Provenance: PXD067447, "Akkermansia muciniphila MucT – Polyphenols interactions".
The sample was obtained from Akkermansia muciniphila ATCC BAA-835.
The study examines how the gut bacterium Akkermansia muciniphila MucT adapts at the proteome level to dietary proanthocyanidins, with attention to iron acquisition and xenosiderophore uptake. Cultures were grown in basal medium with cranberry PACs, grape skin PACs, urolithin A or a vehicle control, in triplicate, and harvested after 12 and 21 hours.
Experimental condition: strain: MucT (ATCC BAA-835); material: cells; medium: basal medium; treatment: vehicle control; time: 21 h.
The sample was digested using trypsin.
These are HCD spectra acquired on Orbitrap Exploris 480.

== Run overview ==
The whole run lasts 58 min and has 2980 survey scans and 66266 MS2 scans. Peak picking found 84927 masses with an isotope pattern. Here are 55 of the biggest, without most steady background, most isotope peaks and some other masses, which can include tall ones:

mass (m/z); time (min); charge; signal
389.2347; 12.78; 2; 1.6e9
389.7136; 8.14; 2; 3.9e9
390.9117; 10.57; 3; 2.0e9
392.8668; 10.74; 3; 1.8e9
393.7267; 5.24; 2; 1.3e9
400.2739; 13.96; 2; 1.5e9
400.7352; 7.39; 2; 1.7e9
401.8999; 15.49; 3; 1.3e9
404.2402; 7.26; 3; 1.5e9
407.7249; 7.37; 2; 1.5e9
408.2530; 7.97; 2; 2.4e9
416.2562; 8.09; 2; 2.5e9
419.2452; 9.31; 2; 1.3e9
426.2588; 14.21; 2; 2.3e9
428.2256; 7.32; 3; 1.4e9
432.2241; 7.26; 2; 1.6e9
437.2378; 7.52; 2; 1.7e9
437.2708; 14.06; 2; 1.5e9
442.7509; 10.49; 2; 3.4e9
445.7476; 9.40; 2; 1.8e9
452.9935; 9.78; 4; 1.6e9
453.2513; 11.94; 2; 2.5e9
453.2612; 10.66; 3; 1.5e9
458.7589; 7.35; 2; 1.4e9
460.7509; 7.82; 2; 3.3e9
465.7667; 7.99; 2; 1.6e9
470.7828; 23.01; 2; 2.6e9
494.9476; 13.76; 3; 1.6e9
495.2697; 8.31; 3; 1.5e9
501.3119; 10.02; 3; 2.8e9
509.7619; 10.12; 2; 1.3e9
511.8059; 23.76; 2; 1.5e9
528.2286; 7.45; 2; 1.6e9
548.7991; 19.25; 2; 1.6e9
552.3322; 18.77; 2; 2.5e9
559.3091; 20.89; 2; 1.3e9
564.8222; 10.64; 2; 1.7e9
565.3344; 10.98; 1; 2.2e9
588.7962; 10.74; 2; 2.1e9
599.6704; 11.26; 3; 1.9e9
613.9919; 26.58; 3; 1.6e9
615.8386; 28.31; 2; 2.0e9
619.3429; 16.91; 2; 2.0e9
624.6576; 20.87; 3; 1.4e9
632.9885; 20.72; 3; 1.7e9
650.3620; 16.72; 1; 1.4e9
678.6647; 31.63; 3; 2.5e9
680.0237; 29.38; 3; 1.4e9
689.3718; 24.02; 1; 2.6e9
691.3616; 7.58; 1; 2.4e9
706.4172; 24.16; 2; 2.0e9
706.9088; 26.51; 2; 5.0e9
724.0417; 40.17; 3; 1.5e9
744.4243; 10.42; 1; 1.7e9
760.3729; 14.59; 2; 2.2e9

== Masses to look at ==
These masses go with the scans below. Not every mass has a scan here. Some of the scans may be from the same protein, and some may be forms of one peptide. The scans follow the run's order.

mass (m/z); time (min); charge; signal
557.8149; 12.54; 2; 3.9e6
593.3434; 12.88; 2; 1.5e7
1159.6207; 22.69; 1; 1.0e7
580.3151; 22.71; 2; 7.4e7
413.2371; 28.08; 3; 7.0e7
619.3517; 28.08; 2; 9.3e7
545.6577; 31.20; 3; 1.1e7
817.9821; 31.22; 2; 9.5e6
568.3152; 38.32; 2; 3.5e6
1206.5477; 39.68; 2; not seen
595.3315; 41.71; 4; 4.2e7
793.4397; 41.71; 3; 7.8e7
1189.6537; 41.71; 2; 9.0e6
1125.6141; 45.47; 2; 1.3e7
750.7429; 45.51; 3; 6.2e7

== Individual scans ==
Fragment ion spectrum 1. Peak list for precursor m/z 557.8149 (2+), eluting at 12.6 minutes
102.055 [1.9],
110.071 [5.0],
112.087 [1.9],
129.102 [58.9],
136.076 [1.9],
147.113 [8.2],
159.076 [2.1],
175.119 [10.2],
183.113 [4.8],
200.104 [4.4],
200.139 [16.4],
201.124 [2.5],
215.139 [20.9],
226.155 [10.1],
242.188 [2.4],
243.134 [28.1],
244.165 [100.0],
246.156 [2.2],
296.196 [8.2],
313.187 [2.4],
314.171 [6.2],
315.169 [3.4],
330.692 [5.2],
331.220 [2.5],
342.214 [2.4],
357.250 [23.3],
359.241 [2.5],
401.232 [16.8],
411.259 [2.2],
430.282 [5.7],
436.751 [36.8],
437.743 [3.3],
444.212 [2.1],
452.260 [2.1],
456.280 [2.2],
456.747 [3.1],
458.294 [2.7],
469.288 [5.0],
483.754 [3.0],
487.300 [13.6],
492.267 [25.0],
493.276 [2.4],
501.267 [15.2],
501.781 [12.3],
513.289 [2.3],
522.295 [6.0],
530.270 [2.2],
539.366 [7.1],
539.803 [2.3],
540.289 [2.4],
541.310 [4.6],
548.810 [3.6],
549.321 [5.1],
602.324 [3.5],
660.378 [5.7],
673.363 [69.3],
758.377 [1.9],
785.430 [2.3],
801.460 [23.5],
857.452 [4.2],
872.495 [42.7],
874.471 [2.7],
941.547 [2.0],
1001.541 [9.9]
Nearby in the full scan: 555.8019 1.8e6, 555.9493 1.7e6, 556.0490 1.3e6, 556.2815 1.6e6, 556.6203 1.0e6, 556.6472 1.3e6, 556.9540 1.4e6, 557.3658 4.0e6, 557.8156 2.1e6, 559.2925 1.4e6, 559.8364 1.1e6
Likeliest peptide: AIEAKDGAALR (favoured); else AIEKADGAALR (outside chance)
The peaks leave doubt about the order of one residue pair.
Protein: Large ribosomal subunit protein bL20 (rplT, B2ULJ1), if the peptide is right
What each peak is (best match):
102.055 [1.9] imm E,
110.071 [5.0] ?,
112.087 [1.9] imm R-NH3,
129.102 [58.9] ?,
136.076 [1.9] ?,
147.113 [8.2] ?,
159.076 [2.1] ?,
175.119 [10.2] y1,
183.113 [4.8] ?,
200.104 [4.4] ?,
200.139 [16.4] ?,
201.124 [2.5] ?,
215.139 [20.9] ?,
226.155 [10.1] ?,
242.188 [2.4] ?,
243.134 [28.1] ?,
244.165 [100.0] ?,
246.156 [2.2] ?,
296.196 [8.2] ?,
313.187 [2.4] ?,
314.171 [6.2] b3,
315.169 [3.4] ?,
330.692 [5.2] ?,
331.220 [2.5] ?,
342.214 [2.4] y3-NH3,
357.250 [23.3] ?,
359.241 [2.5] y3,
401.232 [16.8] y8++,
411.259 [2.2] ?,
430.282 [5.7] y4,
436.751 [36.8] ?,
437.743 [3.3] ?,
444.212 [2.1] ?,
452.260 [2.1] ?,
456.280 [2.2] ?,
456.747 [3.1] y9-H2O++,
458.294 [2.7] ?,
469.288 [5.0] ?,
483.754 [3.0] ?,
487.300 [13.6] y5,
492.267 [25.0] ?,
493.276 [2.4] ?,
501.267 [15.2] ?,
501.781 [12.3] ?,
513.289 [2.3] y10-H2O++,
522.295 [6.0] y10++,
530.270 [2.2] ?,
539.366 [7.1] ?,
539.803 [2.3] ?,
540.289 [2.4] ?,
541.310 [4.6] ?,
548.810 [3.6] precursor-H2O++,
549.321 [5.1] ?,
602.324 [3.5] y6,
660.378 [5.7] ?,
673.363 [69.3] ?,
758.377 [1.9] ?,
785.430 [2.3] ?,
801.460 [23.5] y8,
857.452 [4.2] ?,
872.495 [42.7] ?,
874.471 [2.7] ?,
941.547 [2.0] ?,
1001.541 [9.9] ?

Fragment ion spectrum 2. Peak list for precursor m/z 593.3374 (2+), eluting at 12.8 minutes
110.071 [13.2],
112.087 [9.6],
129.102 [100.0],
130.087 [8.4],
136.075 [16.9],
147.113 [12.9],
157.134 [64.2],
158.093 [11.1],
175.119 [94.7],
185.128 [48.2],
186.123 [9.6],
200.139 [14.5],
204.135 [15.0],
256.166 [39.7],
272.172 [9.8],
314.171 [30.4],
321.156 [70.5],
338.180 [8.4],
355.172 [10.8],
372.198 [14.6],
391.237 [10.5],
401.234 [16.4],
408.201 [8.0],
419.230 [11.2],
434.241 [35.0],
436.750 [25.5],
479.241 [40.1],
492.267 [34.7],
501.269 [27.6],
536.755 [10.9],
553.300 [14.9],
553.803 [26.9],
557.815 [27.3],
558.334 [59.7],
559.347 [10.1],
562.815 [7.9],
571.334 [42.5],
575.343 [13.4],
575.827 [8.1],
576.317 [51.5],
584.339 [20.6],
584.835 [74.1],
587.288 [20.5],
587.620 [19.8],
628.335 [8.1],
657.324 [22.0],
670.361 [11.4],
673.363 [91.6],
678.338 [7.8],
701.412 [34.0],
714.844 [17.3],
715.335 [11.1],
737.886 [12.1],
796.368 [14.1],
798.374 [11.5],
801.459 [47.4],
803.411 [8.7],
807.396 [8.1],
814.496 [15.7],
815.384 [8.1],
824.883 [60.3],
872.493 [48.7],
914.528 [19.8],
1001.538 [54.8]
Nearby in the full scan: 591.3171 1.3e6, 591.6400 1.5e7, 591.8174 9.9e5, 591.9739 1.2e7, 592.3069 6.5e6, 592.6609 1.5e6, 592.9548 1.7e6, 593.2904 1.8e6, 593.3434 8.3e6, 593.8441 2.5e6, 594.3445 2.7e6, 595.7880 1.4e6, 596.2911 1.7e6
Likeliest peptide: AIEAKDGAALRA (probable)
Protein: Large ribosomal subunit protein bL20 (rplT, B2ULJ1)
What each peak is:
110.071 [13.2] ?,
112.087 [9.6] imm R-NH3,
129.102 [100.0] ?,
130.087 [8.4] ?,
136.075 [16.9] ?,
147.113 [12.9] ?,
157.134 [64.2] a2,
158.093 [11.1] ?,
175.119 [94.7] ?,
185.128 [48.2] b2,
186.123 [9.6] ?,
200.139 [14.5] ?,
204.135 [15.0] ?,
256.166 [39.7] int. AAL,
272.172 [9.8] ?,
314.171 [30.4] b3,
321.156 [70.5] ?,
338.180 [8.4] ?,
355.172 [10.8] ?,
372.198 [14.6] ?,
391.237 [10.5] ?,
401.234 [16.4] y8++,
408.201 [8.0] ?,
419.230 [11.2] ?,
434.241 [35.0] ?,
436.750 [25.5] y9++,
479.241 [40.1] ?,
492.267 [34.7] y10-H2O++,
501.269 [27.6] y10++,
536.755 [10.9] ?,
553.300 [14.9] ?,
553.803 [26.9] ?,
557.815 [27.3] y11++,
558.334 [59.7] y6,
559.347 [10.1] ?,
562.815 [7.9] ?,
571.334 [42.5] ?,
575.343 [13.4] ?,
575.827 [8.1] ?,
576.317 [51.5] ?,
584.339 [20.6] ?,
584.835 [74.1] ?,
587.288 [20.5] ?,
587.620 [19.8] ?,
628.335 [8.1] b6,
657.324 [22.0] ?,
670.361 [11.4] ?,
673.363 [91.6] y7,
678.338 [7.8] ?,
701.412 [34.0] ?,
714.844 [17.3] ?,
715.335 [11.1] ?,
737.886 [12.1] ?,
796.368 [14.1] ?,
798.374 [11.5] ?,
801.459 [47.4] y8,
803.411 [8.7] ?,
807.396 [8.1] ?,
814.496 [15.7] ?,
815.384 [8.1] ?,
824.883 [60.3] ?,
872.493 [48.7] y9,
914.528 [19.8] ?,
1001.538 [54.8] y10

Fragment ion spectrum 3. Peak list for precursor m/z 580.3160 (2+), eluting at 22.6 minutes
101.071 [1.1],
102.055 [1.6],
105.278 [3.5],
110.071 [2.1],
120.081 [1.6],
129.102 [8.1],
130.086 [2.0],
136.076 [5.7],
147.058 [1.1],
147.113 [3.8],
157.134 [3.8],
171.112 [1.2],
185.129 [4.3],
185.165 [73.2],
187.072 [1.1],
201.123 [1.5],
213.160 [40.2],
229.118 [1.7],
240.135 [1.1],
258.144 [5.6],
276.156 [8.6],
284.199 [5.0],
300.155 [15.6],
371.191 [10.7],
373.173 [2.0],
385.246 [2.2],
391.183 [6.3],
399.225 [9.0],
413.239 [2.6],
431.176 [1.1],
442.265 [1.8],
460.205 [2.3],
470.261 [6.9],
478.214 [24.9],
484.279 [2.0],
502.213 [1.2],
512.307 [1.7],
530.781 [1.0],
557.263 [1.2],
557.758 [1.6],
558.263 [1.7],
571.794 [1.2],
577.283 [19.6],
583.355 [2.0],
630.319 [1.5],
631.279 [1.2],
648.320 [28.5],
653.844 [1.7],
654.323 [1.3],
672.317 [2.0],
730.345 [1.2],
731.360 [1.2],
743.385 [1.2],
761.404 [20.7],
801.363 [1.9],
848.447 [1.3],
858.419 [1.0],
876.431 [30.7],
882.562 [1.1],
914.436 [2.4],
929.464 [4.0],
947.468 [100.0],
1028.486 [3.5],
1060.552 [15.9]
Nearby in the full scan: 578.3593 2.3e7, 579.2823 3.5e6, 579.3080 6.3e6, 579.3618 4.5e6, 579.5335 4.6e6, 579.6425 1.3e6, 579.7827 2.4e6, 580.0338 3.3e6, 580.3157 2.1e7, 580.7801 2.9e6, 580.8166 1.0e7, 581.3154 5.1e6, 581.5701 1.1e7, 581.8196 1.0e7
Likeliest peptide: VLADLAVSDEK (secure)
Protein: Large ribosomal subunit protein bL20 (rplT, B2ULJ1)
What each peak is:
101.071 [1.1] ?,
102.055 [1.6] imm E,
105.278 [3.5] ?,
110.071 [2.1] ?,
120.081 [1.6] ?,
129.102 [8.1] y1-H2O,
130.086 [2.0] y1-NH3,
136.076 [5.7] ?,
147.058 [1.1] ?,
147.113 [3.8] y1,
157.134 [3.8] int. LA-CO,
171.112 [1.2] int. AV,
185.129 [4.3] int. LA,
185.165 [73.2] a2,
187.072 [1.1] int. AD,
201.123 [1.5] int. DL-CO,
213.160 [40.2] b2,
229.118 [1.7] int. DL,
240.135 [1.1] ?,
258.144 [5.6] y2-H2O,
276.156 [8.6] y2,
284.199 [5.0] b3,
300.155 [15.6] int. LAD,
371.191 [10.7] int. ADLA,
373.173 [2.0] y3-H2O,
385.246 [2.2] ?,
391.183 [6.3] y3,
399.225 [9.0] b4,
413.239 [2.6] int. LADL,
431.176 [1.1] int. VSDE,
442.265 [1.8] ?,
460.205 [2.3] y4-H2O,
470.261 [6.9] ?,
478.214 [24.9] y4,
484.279 [2.0] ?,
502.213 [1.2] ?,
512.307 [1.7] b5,
530.781 [1.0] y10++,
557.263 [1.2] ?,
557.758 [1.6] ?,
558.263 [1.7] ?,
571.794 [1.2] ?,
577.283 [19.6] y5,
583.355 [2.0] ?,
630.319 [1.5] ?,
631.279 [1.2] ?,
648.320 [28.5] y6,
653.844 [1.7] ?,
654.323 [1.3] ?,
672.317 [2.0] ?,
730.345 [1.2] ?,
731.360 [1.2] ?,
743.385 [1.2] ?,
761.404 [20.7] y7,
801.363 [1.9] ?,
848.447 [1.3] ?,
858.419 [1.0] y8-H2O,
876.431 [30.7] y8,
882.562 [1.1] ?,
914.436 [2.4] ?,
929.464 [4.0] y9-H2O,
947.468 [100.0] y9,
1028.486 [3.5] ?,
1060.552 [15.9] y10

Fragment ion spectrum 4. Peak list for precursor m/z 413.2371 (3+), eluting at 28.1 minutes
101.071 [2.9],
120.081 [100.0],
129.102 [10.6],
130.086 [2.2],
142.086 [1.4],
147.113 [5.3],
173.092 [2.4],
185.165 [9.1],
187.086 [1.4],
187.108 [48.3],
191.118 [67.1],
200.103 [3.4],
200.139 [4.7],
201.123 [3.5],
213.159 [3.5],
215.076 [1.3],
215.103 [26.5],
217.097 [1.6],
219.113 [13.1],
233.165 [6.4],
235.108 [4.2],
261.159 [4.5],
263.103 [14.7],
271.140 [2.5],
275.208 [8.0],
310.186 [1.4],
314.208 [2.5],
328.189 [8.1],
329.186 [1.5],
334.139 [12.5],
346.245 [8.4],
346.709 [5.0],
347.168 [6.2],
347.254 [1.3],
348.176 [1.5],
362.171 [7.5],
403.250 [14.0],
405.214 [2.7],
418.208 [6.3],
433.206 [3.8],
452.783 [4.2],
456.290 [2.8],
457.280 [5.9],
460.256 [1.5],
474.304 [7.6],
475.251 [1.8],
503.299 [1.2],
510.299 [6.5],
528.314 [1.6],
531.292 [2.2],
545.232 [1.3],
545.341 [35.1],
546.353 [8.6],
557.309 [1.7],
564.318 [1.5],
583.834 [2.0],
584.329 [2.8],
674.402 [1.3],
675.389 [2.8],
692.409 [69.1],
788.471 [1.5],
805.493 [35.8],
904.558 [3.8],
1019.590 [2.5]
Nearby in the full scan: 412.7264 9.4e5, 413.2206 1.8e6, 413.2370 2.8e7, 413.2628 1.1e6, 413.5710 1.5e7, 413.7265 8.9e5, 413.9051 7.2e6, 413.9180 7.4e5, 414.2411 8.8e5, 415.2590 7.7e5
Likeliest peptide: AFDVIFAQAKK (secure)
Protein: Large ribosomal subunit protein bL20 (rplT, B2ULJ1)
What each peak is:
101.071 [2.9] imm Q,
120.081 [100.0] imm F,
129.102 [10.6] y1-H2O,
130.086 [2.2] y1-NH3,
142.086 [1.4] ?,
147.113 [5.3] y1,
173.092 [2.4] ?,
185.165 [9.1] int. VI-CO,
187.086 [1.4] ?,
187.108 [48.3] int. DV-CO,
191.118 [67.1] a2,
200.103 [3.4] int. AQ,
200.139 [4.7] int. AK,
201.123 [3.5] ?,
213.159 [3.5] int. VI,
215.076 [1.3] ?,
215.103 [26.5] int. DV,
217.097 [1.6] ?,
219.113 [13.1] b2,
233.165 [6.4] int. IF-CO,
235.108 [4.2] int. FD-CO,
261.159 [4.5] int. IF,
263.103 [14.7] int. FD,
271.140 [2.5] int. AQA,
275.208 [8.0] y2,
310.186 [1.4] ?,
314.208 [2.5] ?,
328.189 [8.1] int. DVI,
329.186 [1.5] ?,
334.139 [12.5] b3,
346.245 [8.4] y3,
346.709 [5.0] y6++,
347.168 [6.2] ?,
347.254 [1.3] ?,
348.176 [1.5] ?,
362.171 [7.5] int. FDV,
403.250 [14.0] y7++,
405.214 [2.7] a4,
418.208 [6.3] int. FAQA,
433.206 [3.8] b4,
452.783 [4.2] y8++,
456.290 [2.8] y4-H2O,
457.280 [5.9] y4-NH3,
460.256 [1.5] int. IFAQ,
474.304 [7.6] y4,
475.251 [1.8] int. FDVI,
503.299 [1.2] ?,
510.299 [6.5] y9++,
528.314 [1.6] y5-NH3,
531.292 [2.2] ?,
545.232 [1.3] ?,
545.341 [35.1] y5,
546.353 [8.6] ?,
557.309 [1.7] ?,
564.318 [1.5] ?,
583.834 [2.0] y10++,
584.329 [2.8] ?,
674.402 [1.3] ?,
675.389 [2.8] y6-NH3,
692.409 [69.1] y6,
788.471 [1.5] y7-NH3,
805.493 [35.8] y7,
904.558 [3.8] y8,
1019.590 [2.5] y9

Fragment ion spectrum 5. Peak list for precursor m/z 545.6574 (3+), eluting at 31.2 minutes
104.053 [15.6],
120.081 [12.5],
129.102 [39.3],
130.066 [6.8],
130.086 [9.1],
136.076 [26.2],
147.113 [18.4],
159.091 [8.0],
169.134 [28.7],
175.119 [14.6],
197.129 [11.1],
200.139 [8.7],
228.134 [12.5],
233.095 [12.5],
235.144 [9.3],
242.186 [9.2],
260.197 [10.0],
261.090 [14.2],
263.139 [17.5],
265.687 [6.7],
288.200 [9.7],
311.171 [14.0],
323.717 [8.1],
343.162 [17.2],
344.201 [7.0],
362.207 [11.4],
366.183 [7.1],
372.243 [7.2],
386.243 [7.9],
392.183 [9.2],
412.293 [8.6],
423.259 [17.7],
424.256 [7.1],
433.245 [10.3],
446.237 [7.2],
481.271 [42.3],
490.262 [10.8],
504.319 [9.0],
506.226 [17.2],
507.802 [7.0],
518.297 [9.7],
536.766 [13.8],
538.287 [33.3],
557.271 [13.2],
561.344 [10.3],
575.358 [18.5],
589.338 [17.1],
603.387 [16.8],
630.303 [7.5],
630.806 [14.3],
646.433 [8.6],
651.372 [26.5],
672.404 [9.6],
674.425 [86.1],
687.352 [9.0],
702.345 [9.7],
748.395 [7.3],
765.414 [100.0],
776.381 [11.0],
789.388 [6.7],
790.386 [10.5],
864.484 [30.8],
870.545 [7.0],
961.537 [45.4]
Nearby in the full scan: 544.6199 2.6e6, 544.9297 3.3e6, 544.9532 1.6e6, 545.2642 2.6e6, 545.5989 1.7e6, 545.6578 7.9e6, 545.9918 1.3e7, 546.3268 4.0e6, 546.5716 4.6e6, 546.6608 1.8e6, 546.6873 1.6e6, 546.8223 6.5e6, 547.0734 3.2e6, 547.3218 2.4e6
Likeliest peptide: LKVYVAPVNIDYIK (secure)
Protein: DUF3313 domain-containing protein (Amuc_1105, B2UR46)
What each peak is:
104.053 [15.6] ?,
120.081 [12.5] ?,
129.102 [39.3] y1-H2O,
130.066 [6.8] ?,
130.086 [9.1] y1-NH3,
136.076 [26.2] imm Y,
147.113 [18.4] y1,
159.091 [8.0] ?,
169.134 [28.7] int. PV-CO,
175.119 [14.6] ?,
197.129 [11.1] int. PV,
200.139 [8.7] int. NI-CO,
228.134 [12.5] int. NI,
233.095 [12.5] ?,
235.144 [9.3] int. VY-CO,
242.186 [9.2] b2,
260.197 [10.0] y2,
261.090 [14.2] ?,
263.139 [17.5] int. VY,
265.687 [6.7] ?,
288.200 [9.7] ?,
311.171 [14.0] int. PVN,
323.717 [8.1] ?,
343.162 [17.2] int. NID,
344.201 [7.0] ?,
362.207 [11.4] int. VYV,
366.183 [7.1] ?,
372.243 [7.2] ?,
386.243 [7.9] b7++,
392.183 [9.2] int. IDY,
412.293 [8.6] ?,
423.259 [17.7] y3,
424.256 [7.1] int. PVNI,
433.245 [10.3] int. VYVA,
446.237 [7.2] ?,
481.271 [42.3] y8++,
490.262 [10.8] ?,
504.319 [9.0] b4,
506.226 [17.2] int. NIDY,
507.802 [7.0] ?,
518.297 [9.7] ?,
536.766 [13.8] ?,
538.287 [33.3] y4,
557.271 [13.2] ?,
561.344 [10.3] ?,
575.358 [18.5] ?,
589.338 [17.1] ?,
603.387 [16.8] b5,
630.303 [7.5] ?,
630.806 [14.3] ?,
646.433 [8.6] a6,
651.372 [26.5] y5,
672.404 [9.6] ?,
674.425 [86.1] b6,
687.352 [9.0] ?,
702.345 [9.7] int. PVNIDY,
748.395 [7.3] y6-NH3,
765.414 [100.0] y6,
776.381 [11.0] ?,
789.388 [6.7] ?,
790.386 [10.5] ?,
864.484 [30.8] y7,
870.545 [7.0] b8,
961.537 [45.4] y8

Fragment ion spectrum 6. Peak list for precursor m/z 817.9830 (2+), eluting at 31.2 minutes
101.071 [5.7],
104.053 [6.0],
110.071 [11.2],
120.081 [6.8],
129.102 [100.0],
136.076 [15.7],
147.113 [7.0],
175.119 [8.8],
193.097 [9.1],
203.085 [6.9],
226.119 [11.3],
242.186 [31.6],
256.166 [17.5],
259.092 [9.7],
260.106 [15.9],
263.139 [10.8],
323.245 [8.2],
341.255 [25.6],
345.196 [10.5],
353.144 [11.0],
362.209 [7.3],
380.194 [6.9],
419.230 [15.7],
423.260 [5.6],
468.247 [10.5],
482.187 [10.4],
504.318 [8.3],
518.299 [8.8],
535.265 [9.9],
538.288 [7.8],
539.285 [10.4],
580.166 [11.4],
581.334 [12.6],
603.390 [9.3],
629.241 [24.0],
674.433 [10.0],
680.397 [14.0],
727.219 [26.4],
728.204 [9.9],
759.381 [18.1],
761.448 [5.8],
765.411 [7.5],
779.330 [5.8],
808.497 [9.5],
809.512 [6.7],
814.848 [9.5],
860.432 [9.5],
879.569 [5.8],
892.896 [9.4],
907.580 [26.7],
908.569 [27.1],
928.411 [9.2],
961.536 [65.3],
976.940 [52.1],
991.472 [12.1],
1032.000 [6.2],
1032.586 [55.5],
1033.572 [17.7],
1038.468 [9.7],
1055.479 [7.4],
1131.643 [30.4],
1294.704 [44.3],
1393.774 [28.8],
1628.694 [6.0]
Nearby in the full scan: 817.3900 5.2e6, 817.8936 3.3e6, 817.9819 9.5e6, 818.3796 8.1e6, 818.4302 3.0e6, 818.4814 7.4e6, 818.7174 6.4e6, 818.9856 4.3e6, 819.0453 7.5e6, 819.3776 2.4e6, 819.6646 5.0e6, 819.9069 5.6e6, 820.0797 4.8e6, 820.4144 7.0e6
Same neutral mass as scan 5, at another charge and at about the same time. Shared peaks include scan 5's b2, b4, b5, y1, y3, y4, y6 and y8.
Likeliest peptide: LKVYVAPVNIDYIK (secure)
Protein: DUF3313 domain-containing protein (Amuc_1105, B2UR46)
What each peak is:
101.071 [5.7] ?,
104.053 [6.0] ?,
110.071 [11.2] ?,
120.081 [6.8] ?,
129.102 [100.0] y1-H2O,
136.076 [15.7] imm Y,
147.113 [7.0] y1,
175.119 [8.8] ?,
193.097 [9.1] ?,
203.085 [6.9] ?,
226.119 [11.3] ?,
242.186 [31.6] b2,
256.166 [17.5] ?,
259.092 [9.7] ?,
260.106 [15.9] ?,
263.139 [10.8] ?,
323.245 [8.2] b3-H2O,
341.255 [25.6] b3,
345.196 [10.5] ?,
353.144 [11.0] ?,
362.209 [7.3] int. VYV,
380.194 [6.9] ?,
419.230 [15.7] ?,
423.260 [5.6] y3,
468.247 [10.5] ?,
482.187 [10.4] ?,
504.318 [8.3] b4,
518.299 [8.8] ?,
535.265 [9.9] ?,
538.288 [7.8] y4,
539.285 [10.4] int. PVNID,
580.166 [11.4] ?,
581.334 [12.6] ?,
603.390 [9.3] b5,
629.241 [24.0] ?,
674.433 [10.0] ?,
680.397 [14.0] ?,
727.219 [26.4] ?,
728.204 [9.9] ?,
759.381 [18.1] ?,
761.448 [5.8] ?,
765.411 [7.5] y6,
779.330 [5.8] ?,
808.497 [9.5] ?,
809.512 [6.7] ?,
814.848 [9.5] ?,
860.432 [9.5] ?,
879.569 [5.8] ?,
892.896 [9.4] ?,
907.580 [26.7] ?,
908.569 [27.1] ?,
928.411 [9.2] ?,
961.536 [65.3] y8,
976.940 [52.1] ?,
991.472 [12.1] ?,
1032.000 [6.2] ?,
1032.586 [55.5] ?,
1033.572 [17.7] ?,
1038.468 [9.7] ?,
1055.479 [7.4] ?,
1131.643 [30.4] y10,
1294.704 [44.3] y11,
1393.774 [28.8] y12,
1628.694 [6.0] ?

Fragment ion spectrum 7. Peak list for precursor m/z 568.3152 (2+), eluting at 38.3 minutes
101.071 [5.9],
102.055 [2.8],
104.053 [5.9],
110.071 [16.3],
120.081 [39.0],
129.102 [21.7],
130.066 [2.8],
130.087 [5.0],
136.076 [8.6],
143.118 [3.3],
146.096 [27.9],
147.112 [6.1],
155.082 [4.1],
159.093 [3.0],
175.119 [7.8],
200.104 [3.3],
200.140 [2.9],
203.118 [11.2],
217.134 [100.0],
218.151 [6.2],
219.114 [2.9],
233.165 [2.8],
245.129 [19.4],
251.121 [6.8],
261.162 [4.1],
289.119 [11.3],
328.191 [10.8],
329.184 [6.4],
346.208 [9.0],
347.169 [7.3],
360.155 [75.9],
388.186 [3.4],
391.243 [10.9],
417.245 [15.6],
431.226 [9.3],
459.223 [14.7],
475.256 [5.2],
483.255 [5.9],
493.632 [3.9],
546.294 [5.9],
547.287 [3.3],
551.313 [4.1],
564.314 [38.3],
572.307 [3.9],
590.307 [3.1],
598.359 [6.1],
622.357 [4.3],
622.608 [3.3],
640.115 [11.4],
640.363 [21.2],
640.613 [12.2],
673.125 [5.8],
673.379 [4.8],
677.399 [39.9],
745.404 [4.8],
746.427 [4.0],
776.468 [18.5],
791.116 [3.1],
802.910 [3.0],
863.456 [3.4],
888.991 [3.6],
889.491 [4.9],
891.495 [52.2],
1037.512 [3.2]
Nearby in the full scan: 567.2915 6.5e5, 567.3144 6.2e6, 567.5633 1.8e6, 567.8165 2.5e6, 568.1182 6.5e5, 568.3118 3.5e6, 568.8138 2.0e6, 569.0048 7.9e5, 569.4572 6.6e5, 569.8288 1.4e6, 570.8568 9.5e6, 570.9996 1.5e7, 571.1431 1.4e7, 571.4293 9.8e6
Likeliest peptide: [Delta:H(2)C(2)]-AFDVIFAQAK (probable)
Protein: Large ribosomal subunit protein bL20 (rplT, B2ULJ1)
What each peak is:
101.071 [5.9] imm Q,
102.055 [2.8] ?,
104.053 [5.9] ?,
110.071 [16.3] ?,
120.081 [39.0] imm F,
129.102 [21.7] y1-H2O,
130.066 [2.8] ?,
130.087 [5.0] y1-NH3,
136.076 [8.6] ?,
143.118 [3.3] ?,
146.096 [27.9] ?,
147.112 [6.1] y1,
155.082 [4.1] ?,
159.093 [3.0] ?,
175.119 [7.8] ?,
200.104 [3.3] int. AQ,
200.140 [2.9] y2-H2O,
203.118 [11.2] ?,
217.134 [100.0] a2,
218.151 [6.2] y2,
219.114 [2.9] int. FA,
233.165 [2.8] int. IF-CO,
245.129 [19.4] b2,
251.121 [6.8] ?,
261.162 [4.1] int. IF,
289.119 [11.3] ?,
328.191 [10.8] ?,
329.184 [6.4] y3-NH3,
346.208 [9.0] y3,
347.169 [7.3] int. FAQ,
360.155 [75.9] b3,
388.186 [3.4] ?,
391.243 [10.9] ?,
417.245 [15.6] y4,
431.226 [9.3] a4,
459.223 [14.7] b4,
475.256 [5.2] int. FDVI,
483.255 [5.9] ?,
493.632 [3.9] ?,
546.294 [5.9] ?,
547.287 [3.3] y5-NH3,
551.313 [4.1] ?,
564.314 [38.3] y5,
572.307 [3.9] b5,
590.307 [3.1] ?,
598.359 [6.1] ?,
622.357 [4.3] ?,
622.608 [3.3] ?,
640.115 [11.4] ?,
640.363 [21.2] ?,
640.613 [12.2] ?,
673.125 [5.8] ?,
673.379 [4.8] ?,
677.399 [39.9] y6,
745.404 [4.8] ?,
746.427 [4.0] ?,
776.468 [18.5] y7,
791.116 [3.1] ?,
802.910 [3.0] ?,
863.456 [3.4] ?,
888.991 [3.6] ?,
889.491 [4.9] ?,
891.495 [52.2] y8,
1037.512 [3.2] ?

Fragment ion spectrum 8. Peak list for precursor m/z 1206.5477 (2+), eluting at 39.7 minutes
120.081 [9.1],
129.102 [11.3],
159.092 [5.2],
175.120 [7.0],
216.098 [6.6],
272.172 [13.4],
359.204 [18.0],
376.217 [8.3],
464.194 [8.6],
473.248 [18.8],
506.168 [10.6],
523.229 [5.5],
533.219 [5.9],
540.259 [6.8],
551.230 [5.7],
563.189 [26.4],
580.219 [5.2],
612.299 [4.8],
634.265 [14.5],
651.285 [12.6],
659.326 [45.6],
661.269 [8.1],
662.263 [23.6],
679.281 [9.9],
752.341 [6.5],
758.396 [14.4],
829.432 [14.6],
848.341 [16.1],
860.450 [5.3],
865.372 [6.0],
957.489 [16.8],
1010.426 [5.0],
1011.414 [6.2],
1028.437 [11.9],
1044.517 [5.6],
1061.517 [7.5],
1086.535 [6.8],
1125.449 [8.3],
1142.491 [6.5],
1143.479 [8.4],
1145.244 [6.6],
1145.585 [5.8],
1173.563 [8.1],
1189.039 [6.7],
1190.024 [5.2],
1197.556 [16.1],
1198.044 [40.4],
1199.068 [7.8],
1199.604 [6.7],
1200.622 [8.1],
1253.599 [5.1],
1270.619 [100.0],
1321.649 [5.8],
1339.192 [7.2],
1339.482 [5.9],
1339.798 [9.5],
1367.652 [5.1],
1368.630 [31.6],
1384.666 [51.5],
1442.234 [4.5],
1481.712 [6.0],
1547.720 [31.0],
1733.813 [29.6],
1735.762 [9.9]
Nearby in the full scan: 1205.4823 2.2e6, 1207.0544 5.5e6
Likeliest peptide: QSCFGGVWYNPSEQAVWNSPR (secure)
Protein: DUF3313 domain-containing protein (Amuc_1105, B2UR46)
What each peak is:
120.081 [9.1] imm F,
129.102 [11.3] ?,
159.092 [5.2] imm W,
175.120 [7.0] y1,
216.098 [6.6] b2,
272.172 [13.4] y2,
359.204 [18.0] y3,
376.217 [8.3] ?,
464.194 [8.6] int. WYN,
473.248 [18.8] y4,
506.168 [10.6] b5-NH3,
523.229 [5.5] ?,
533.219 [5.9] ?,
540.259 [6.8] ?,
551.230 [5.7] ?,
563.189 [26.4] b6-NH3,
580.219 [5.2] b6,
612.299 [4.8] int. PSEQAV,
634.265 [14.5] ?,
651.285 [12.6] ?,
659.326 [45.6] y5,
661.269 [8.1] ?,
662.263 [23.6] b7-NH3,
679.281 [9.9] b7,
752.341 [6.5] ?,
758.396 [14.4] y6,
829.432 [14.6] y7,
848.341 [16.1] b8-NH3,
860.450 [5.3] ?,
865.372 [6.0] b8,
957.489 [16.8] y8,
1010.426 [5.0] b9-H2O,
1011.414 [6.2] b9-NH3,
1028.437 [11.9] b9,
1044.517 [5.6] ?,
1061.517 [7.5] ?,
1086.535 [6.8] y9,
1125.449 [8.3] b10-NH3,
1142.491 [6.5] ?,
1143.479 [8.4] ?,
1145.244 [6.6] ?,
1145.585 [5.8] ?,
1173.563 [8.1] y10,
1189.039 [6.7] ?,
1190.024 [5.2] ?,
1197.556 [16.1] ?,
1198.044 [40.4] precursor-NH3++,
1199.068 [7.8] ?,
1199.604 [6.7] ?,
1200.622 [8.1] ?,
1253.599 [5.1] y11-NH3,
1270.619 [100.0] y11,
1321.649 [5.8] ?,
1339.192 [7.2] ?,
1339.482 [5.9] ?,
1339.798 [9.5] ?,
1367.652 [5.1] ?,
1368.630 [31.6] ?,
1384.666 [51.5] y12,
1442.234 [4.5] ?,
1481.712 [6.0] ?,
1547.720 [31.0] y13,
1733.813 [29.6] y14,
1735.762 [9.9] b16-H2O

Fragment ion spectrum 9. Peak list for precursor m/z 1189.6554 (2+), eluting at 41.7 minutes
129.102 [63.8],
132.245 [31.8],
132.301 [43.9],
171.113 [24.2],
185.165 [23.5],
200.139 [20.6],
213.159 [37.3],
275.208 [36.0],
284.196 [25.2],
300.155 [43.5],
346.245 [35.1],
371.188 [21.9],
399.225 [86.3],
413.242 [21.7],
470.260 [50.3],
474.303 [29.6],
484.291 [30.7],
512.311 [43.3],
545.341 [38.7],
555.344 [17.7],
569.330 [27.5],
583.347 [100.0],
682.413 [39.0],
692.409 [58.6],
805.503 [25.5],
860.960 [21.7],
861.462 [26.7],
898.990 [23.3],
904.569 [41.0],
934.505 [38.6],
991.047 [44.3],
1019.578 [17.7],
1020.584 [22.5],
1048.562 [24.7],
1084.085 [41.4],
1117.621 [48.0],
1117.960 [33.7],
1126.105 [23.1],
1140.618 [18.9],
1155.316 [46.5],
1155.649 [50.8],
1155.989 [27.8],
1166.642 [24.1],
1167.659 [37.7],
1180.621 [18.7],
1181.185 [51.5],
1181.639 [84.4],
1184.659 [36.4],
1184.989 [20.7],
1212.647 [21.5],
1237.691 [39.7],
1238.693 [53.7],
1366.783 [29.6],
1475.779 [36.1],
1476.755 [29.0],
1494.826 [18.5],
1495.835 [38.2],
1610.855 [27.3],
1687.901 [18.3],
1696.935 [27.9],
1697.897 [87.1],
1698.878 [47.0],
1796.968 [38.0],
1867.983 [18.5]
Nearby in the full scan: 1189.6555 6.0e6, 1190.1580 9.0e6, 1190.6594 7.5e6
Compared with scan 4, this peptide measures about 1140.61 Da heavier. Recurring here: scan 4's y2, y3, y4, y5, y6, y7, y8 and y9.
Likeliest peptide: VLADLAVSDEKAFDVIFAQAKK (secure)
Protein: Large ribosomal subunit protein bL20 (rplT, B2ULJ1)
What each peak is:
129.102 [63.8] y1-H2O,
132.245 [31.8] ?,
132.301 [43.9] ?,
171.113 [24.2] ?,
185.165 [23.5] a2,
200.139 [20.6] ?,
213.159 [37.3] b2,
275.208 [36.0] y2,
284.196 [25.2] b3,
300.155 [43.5] int. LAD,
346.245 [35.1] y3,
371.188 [21.9] ?,
399.225 [86.3] b4,
413.242 [21.7] int. LADL,
470.260 [50.3] ?,
474.303 [29.6] y4,
484.291 [30.7] ?,
512.311 [43.3] b5,
545.341 [38.7] y5,
555.344 [17.7] ?,
569.330 [27.5] ?,
583.347 [100.0] b6,
682.413 [39.0] b7,
692.409 [58.6] y6,
805.503 [25.5] y7,
860.960 [21.7] ?,
861.462 [26.7] ?,
898.990 [23.3] ?,
904.569 [41.0] y8,
934.505 [38.6] ?,
991.047 [44.3] ?,
1019.578 [17.7] y9,
1020.584 [22.5] y9 13C,
1048.562 [24.7] ?,
1084.085 [41.4] ?,
1117.621 [48.0] ?,
1117.960 [33.7] ?,
1126.105 [23.1] ?,
1140.618 [18.9] ?,
1155.316 [46.5] ?,
1155.649 [50.8] ?,
1155.989 [27.8] ?,
1166.642 [24.1] y10,
1167.659 [37.7] ?,
1180.621 [18.7] ?,
1181.185 [51.5] ?,
1181.639 [84.4] ?,
1184.659 [36.4] a12,
1184.989 [20.7] ?,
1212.647 [21.5] b12,
1237.691 [39.7] y11,
1238.693 [53.7] y11 13C,
1366.783 [29.6] ?,
1475.779 [36.1] ?,
1476.755 [29.0] ?,
1494.826 [18.5] y13,
1495.835 [38.2] ?,
1610.855 [27.3] ?,
1687.901 [18.3] ?,
1696.935 [27.9] ?,
1697.897 [87.1] ?,
1698.878 [47.0] ?,
1796.968 [38.0] ?,
1867.983 [18.5] ?

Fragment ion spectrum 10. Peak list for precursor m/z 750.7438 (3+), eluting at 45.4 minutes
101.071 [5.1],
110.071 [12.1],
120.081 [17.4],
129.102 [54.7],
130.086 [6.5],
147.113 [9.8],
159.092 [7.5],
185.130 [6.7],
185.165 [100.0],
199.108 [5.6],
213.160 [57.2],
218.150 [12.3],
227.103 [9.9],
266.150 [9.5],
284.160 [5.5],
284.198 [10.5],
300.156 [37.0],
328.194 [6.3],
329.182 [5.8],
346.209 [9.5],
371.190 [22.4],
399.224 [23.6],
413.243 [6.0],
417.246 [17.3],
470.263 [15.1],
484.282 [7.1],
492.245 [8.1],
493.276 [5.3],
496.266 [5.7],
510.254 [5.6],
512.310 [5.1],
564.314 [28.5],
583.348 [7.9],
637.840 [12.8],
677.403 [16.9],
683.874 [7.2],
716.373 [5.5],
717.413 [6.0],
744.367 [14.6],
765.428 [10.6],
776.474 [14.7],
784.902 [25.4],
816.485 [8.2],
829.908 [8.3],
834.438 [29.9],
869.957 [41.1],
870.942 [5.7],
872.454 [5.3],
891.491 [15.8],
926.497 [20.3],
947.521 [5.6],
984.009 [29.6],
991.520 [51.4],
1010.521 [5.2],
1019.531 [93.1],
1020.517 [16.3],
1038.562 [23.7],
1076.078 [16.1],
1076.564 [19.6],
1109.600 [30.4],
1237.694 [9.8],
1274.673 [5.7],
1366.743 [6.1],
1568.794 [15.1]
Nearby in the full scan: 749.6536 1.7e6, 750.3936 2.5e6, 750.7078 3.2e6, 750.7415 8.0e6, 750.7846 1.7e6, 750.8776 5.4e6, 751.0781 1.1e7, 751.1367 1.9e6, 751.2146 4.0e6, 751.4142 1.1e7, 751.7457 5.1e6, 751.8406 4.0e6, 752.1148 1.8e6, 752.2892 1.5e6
Relative to scan 9, this peptide measures about 128.09 Da lighter. Shared peaks include scan 9's b2, b3, b4, b5 and b6. Moved by the same mass: scan 9's y4 to 346.209 (y3 here), y5 to 417.246 (y4 here), y6 to 564.314 (y5 here), y7 to 677.403 (y6 here), y8 to 776.474 (y7 here).
Likeliest peptide: VLADLAVSDEKAFDVIFAQAK (secure)
Protein: Large ribosomal subunit protein bL20 (rplT, B2ULJ1)
What each peak is:
101.071 [5.1] imm Q,
110.071 [12.1] ?,
120.081 [17.4] imm F,
129.102 [54.7] y1-H2O,
130.086 [6.5] y1-NH3,
147.113 [9.8] y1,
159.092 [7.5] ?,
185.130 [6.7] int. LA,
185.165 [100.0] a2,
199.108 [5.6] ?,
213.160 [57.2] b2,
218.150 [12.3] y2,
227.103 [9.9] ?,
266.150 [9.5] ?,
284.160 [5.5] ?,
284.198 [10.5] b3,
300.156 [37.0] int. LAD,
328.194 [6.3] ?,
329.182 [5.8] y3-NH3,
346.209 [9.5] y3,
371.190 [22.4] int. ADLA,
399.224 [23.6] b4,
413.243 [6.0] int. LADL,
417.246 [17.3] y4,
470.263 [15.1] ?,
484.282 [7.1] ?,
492.245 [8.1] ?,
493.276 [5.3] ?,
496.266 [5.7] ?,
510.254 [5.6] ?,
512.310 [5.1] b5,
564.314 [28.5] y5,
583.348 [7.9] b6,
637.840 [12.8] ?,
677.403 [16.9] y6,
683.874 [7.2] y12++,
716.373 [5.5] ?,
717.413 [6.0] ?,
744.367 [14.6] ?,
765.428 [10.6] ?,
776.474 [14.7] y7,
784.902 [25.4] y14++,
816.485 [8.2] ?,
829.908 [8.3] ?,
834.438 [29.9] y15++,
869.957 [41.1] y16++,
870.942 [5.7] ?,
872.454 [5.3] ?,
891.491 [15.8] y8,
926.497 [20.3] y17++,
947.521 [5.6] ?,
984.009 [29.6] y18++,
991.520 [51.4] ?,
1010.521 [5.2] y19-H2O++,
1019.531 [93.1] y19++,
1020.517 [16.3] ?,
1038.562 [23.7] y9,
1076.078 [16.1] y20++,
1076.564 [19.6] ?,
1109.600 [30.4] y10,
1237.694 [9.8] y11,
1274.673 [5.7] ?,
1366.743 [6.1] y12,
1568.794 [15.1] y14

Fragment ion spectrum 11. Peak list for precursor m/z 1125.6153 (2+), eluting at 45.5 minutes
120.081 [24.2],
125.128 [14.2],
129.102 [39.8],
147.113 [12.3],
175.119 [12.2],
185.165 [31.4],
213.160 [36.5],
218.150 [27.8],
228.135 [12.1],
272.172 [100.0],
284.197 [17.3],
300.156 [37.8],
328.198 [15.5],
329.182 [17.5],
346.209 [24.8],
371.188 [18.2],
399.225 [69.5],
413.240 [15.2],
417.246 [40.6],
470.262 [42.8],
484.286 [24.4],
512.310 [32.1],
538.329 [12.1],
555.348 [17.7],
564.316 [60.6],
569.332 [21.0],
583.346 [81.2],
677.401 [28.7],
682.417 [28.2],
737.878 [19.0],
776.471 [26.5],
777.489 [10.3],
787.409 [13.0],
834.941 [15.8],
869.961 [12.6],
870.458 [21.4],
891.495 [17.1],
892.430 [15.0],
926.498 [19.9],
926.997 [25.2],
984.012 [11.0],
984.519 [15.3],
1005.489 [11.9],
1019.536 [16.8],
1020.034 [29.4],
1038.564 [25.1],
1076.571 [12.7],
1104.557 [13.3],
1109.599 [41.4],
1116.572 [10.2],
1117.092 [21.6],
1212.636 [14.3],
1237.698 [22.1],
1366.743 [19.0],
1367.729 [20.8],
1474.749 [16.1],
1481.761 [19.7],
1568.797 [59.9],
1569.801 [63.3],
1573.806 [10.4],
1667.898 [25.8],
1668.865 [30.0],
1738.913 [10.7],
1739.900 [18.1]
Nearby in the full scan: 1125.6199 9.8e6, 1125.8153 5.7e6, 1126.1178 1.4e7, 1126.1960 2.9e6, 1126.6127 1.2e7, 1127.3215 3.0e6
Same neutral mass as scan 10, in a different charge state and at about the same time. Recurring here: scan 10's y10, y11, y12, y14, y16++, y17++, y18++ and y19++.
Likeliest peptide: VLADLAVSDEKAFDVIFAQAK (probable)
Protein: Large ribosomal subunit protein bL20 (rplT, B2ULJ1)
What each peak is:
120.081 [24.2] imm F,
125.128 [14.2] ?,
129.102 [39.8] y1-H2O,
147.113 [12.3] y1,
175.119 [12.2] ?,
185.165 [31.4] a2,
213.160 [36.5] b2,
218.150 [27.8] y2,
228.135 [12.1] ?,
272.172 [100.0] ?,
284.197 [17.3] b3,
300.156 [37.8] int. LAD,
328.198 [15.5] y3-H2O,
329.182 [17.5] y3-NH3,
346.209 [24.8] y3,
371.188 [18.2] ?,
399.225 [69.5] b4,
413.240 [15.2] int. LADL,
417.246 [40.6] y4,
470.262 [42.8] ?,
484.286 [24.4] ?,
512.310 [32.1] b5,
538.329 [12.1] ?,
555.348 [17.7] a6,
564.316 [60.6] y5,
569.332 [21.0] ?,
583.346 [81.2] b6,
677.401 [28.7] y6,
682.417 [28.2] b7,
737.878 [19.0] b14++,
776.471 [26.5] y7,
777.489 [10.3] ?,
787.409 [13.0] b15++,
834.941 [15.8] b16-H2O++,
869.961 [12.6] y16++,
870.458 [21.4] y16++ 13C,
891.495 [17.1] y8,
892.430 [15.0] ?,
926.498 [19.9] y17++,
926.997 [25.2] y17++ 13C,
984.012 [11.0] y18++,
984.519 [15.3] y18++ 13C,
1005.489 [11.9] ?,
1019.536 [16.8] y19++,
1020.034 [29.4] y19++ 13C,
1038.564 [25.1] y9,
1076.571 [12.7] ?,
1104.557 [13.3] ?,
1109.599 [41.4] y10,
1116.572 [10.2] ?,
1117.092 [21.6] precursor-NH3++,
1212.636 [14.3] ?,
1237.698 [22.1] y11,
1366.743 [19.0] y12,
1367.729 [20.8] ?,
1474.749 [16.1] b14,
1481.761 [19.7] y13,
1568.797 [59.9] y14,
1569.801 [63.3] y14 13C,
1573.806 [10.4] b15,
1667.898 [25.8] ?,
1668.865 [30.0] ?,
1738.913 [10.7] y16,
1739.900 [18.1] ?

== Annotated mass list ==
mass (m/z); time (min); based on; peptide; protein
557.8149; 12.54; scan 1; AIEAKDGAALR (uncertain); rplT, if the peptide is right
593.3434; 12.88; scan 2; AIEAKDGAALRA; rplT
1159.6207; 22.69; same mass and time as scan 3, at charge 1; VLADLAVSDEK; rplT
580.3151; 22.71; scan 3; VLADLAVSDEK; rplT
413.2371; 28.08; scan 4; AFDVIFAQAKK; rplT
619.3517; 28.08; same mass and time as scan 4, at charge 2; AFDVIFAQAKK; rplT
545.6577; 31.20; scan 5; LKVYVAPVNIDYIK; DUF3313 domain-containing protein (B2UR46)
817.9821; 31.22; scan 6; LKVYVAPVNIDYIK; DUF3313 domain-containing protein (B2UR46)
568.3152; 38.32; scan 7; [Delta:H(2)C(2)]-AFDVIFAQAK; rplT
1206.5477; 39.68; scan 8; QSCFGGVWYNPSEQAVWNSPR; DUF3313 domain-containing protein (B2UR46)
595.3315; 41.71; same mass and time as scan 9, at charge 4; VLADLAVSDEKAFDVIFAQAKK; rplT
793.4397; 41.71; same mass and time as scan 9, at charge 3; VLADLAVSDEKAFDVIFAQAKK; rplT
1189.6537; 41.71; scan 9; VLADLAVSDEKAFDVIFAQAKK; rplT
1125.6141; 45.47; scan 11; VLADLAVSDEKAFDVIFAQAK; rplT
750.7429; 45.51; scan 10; VLADLAVSDEKAFDVIFAQAK; rplT

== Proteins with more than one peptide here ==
- Scans 2, 3, 4, 7, 9, 10 and 11: 6 peptides of Large ribosomal subunit protein bL20 (rplT, B2ULJ1). These scans cover residues 94-127 of its 127 residues. Scan 1 may belong here too.
- Scans 5, 6 and 8: 2 peptides of DUF3313 domain-containing protein (Amuc_1105, B2UR46). These scans cover residues 17-51 of its 219 residues.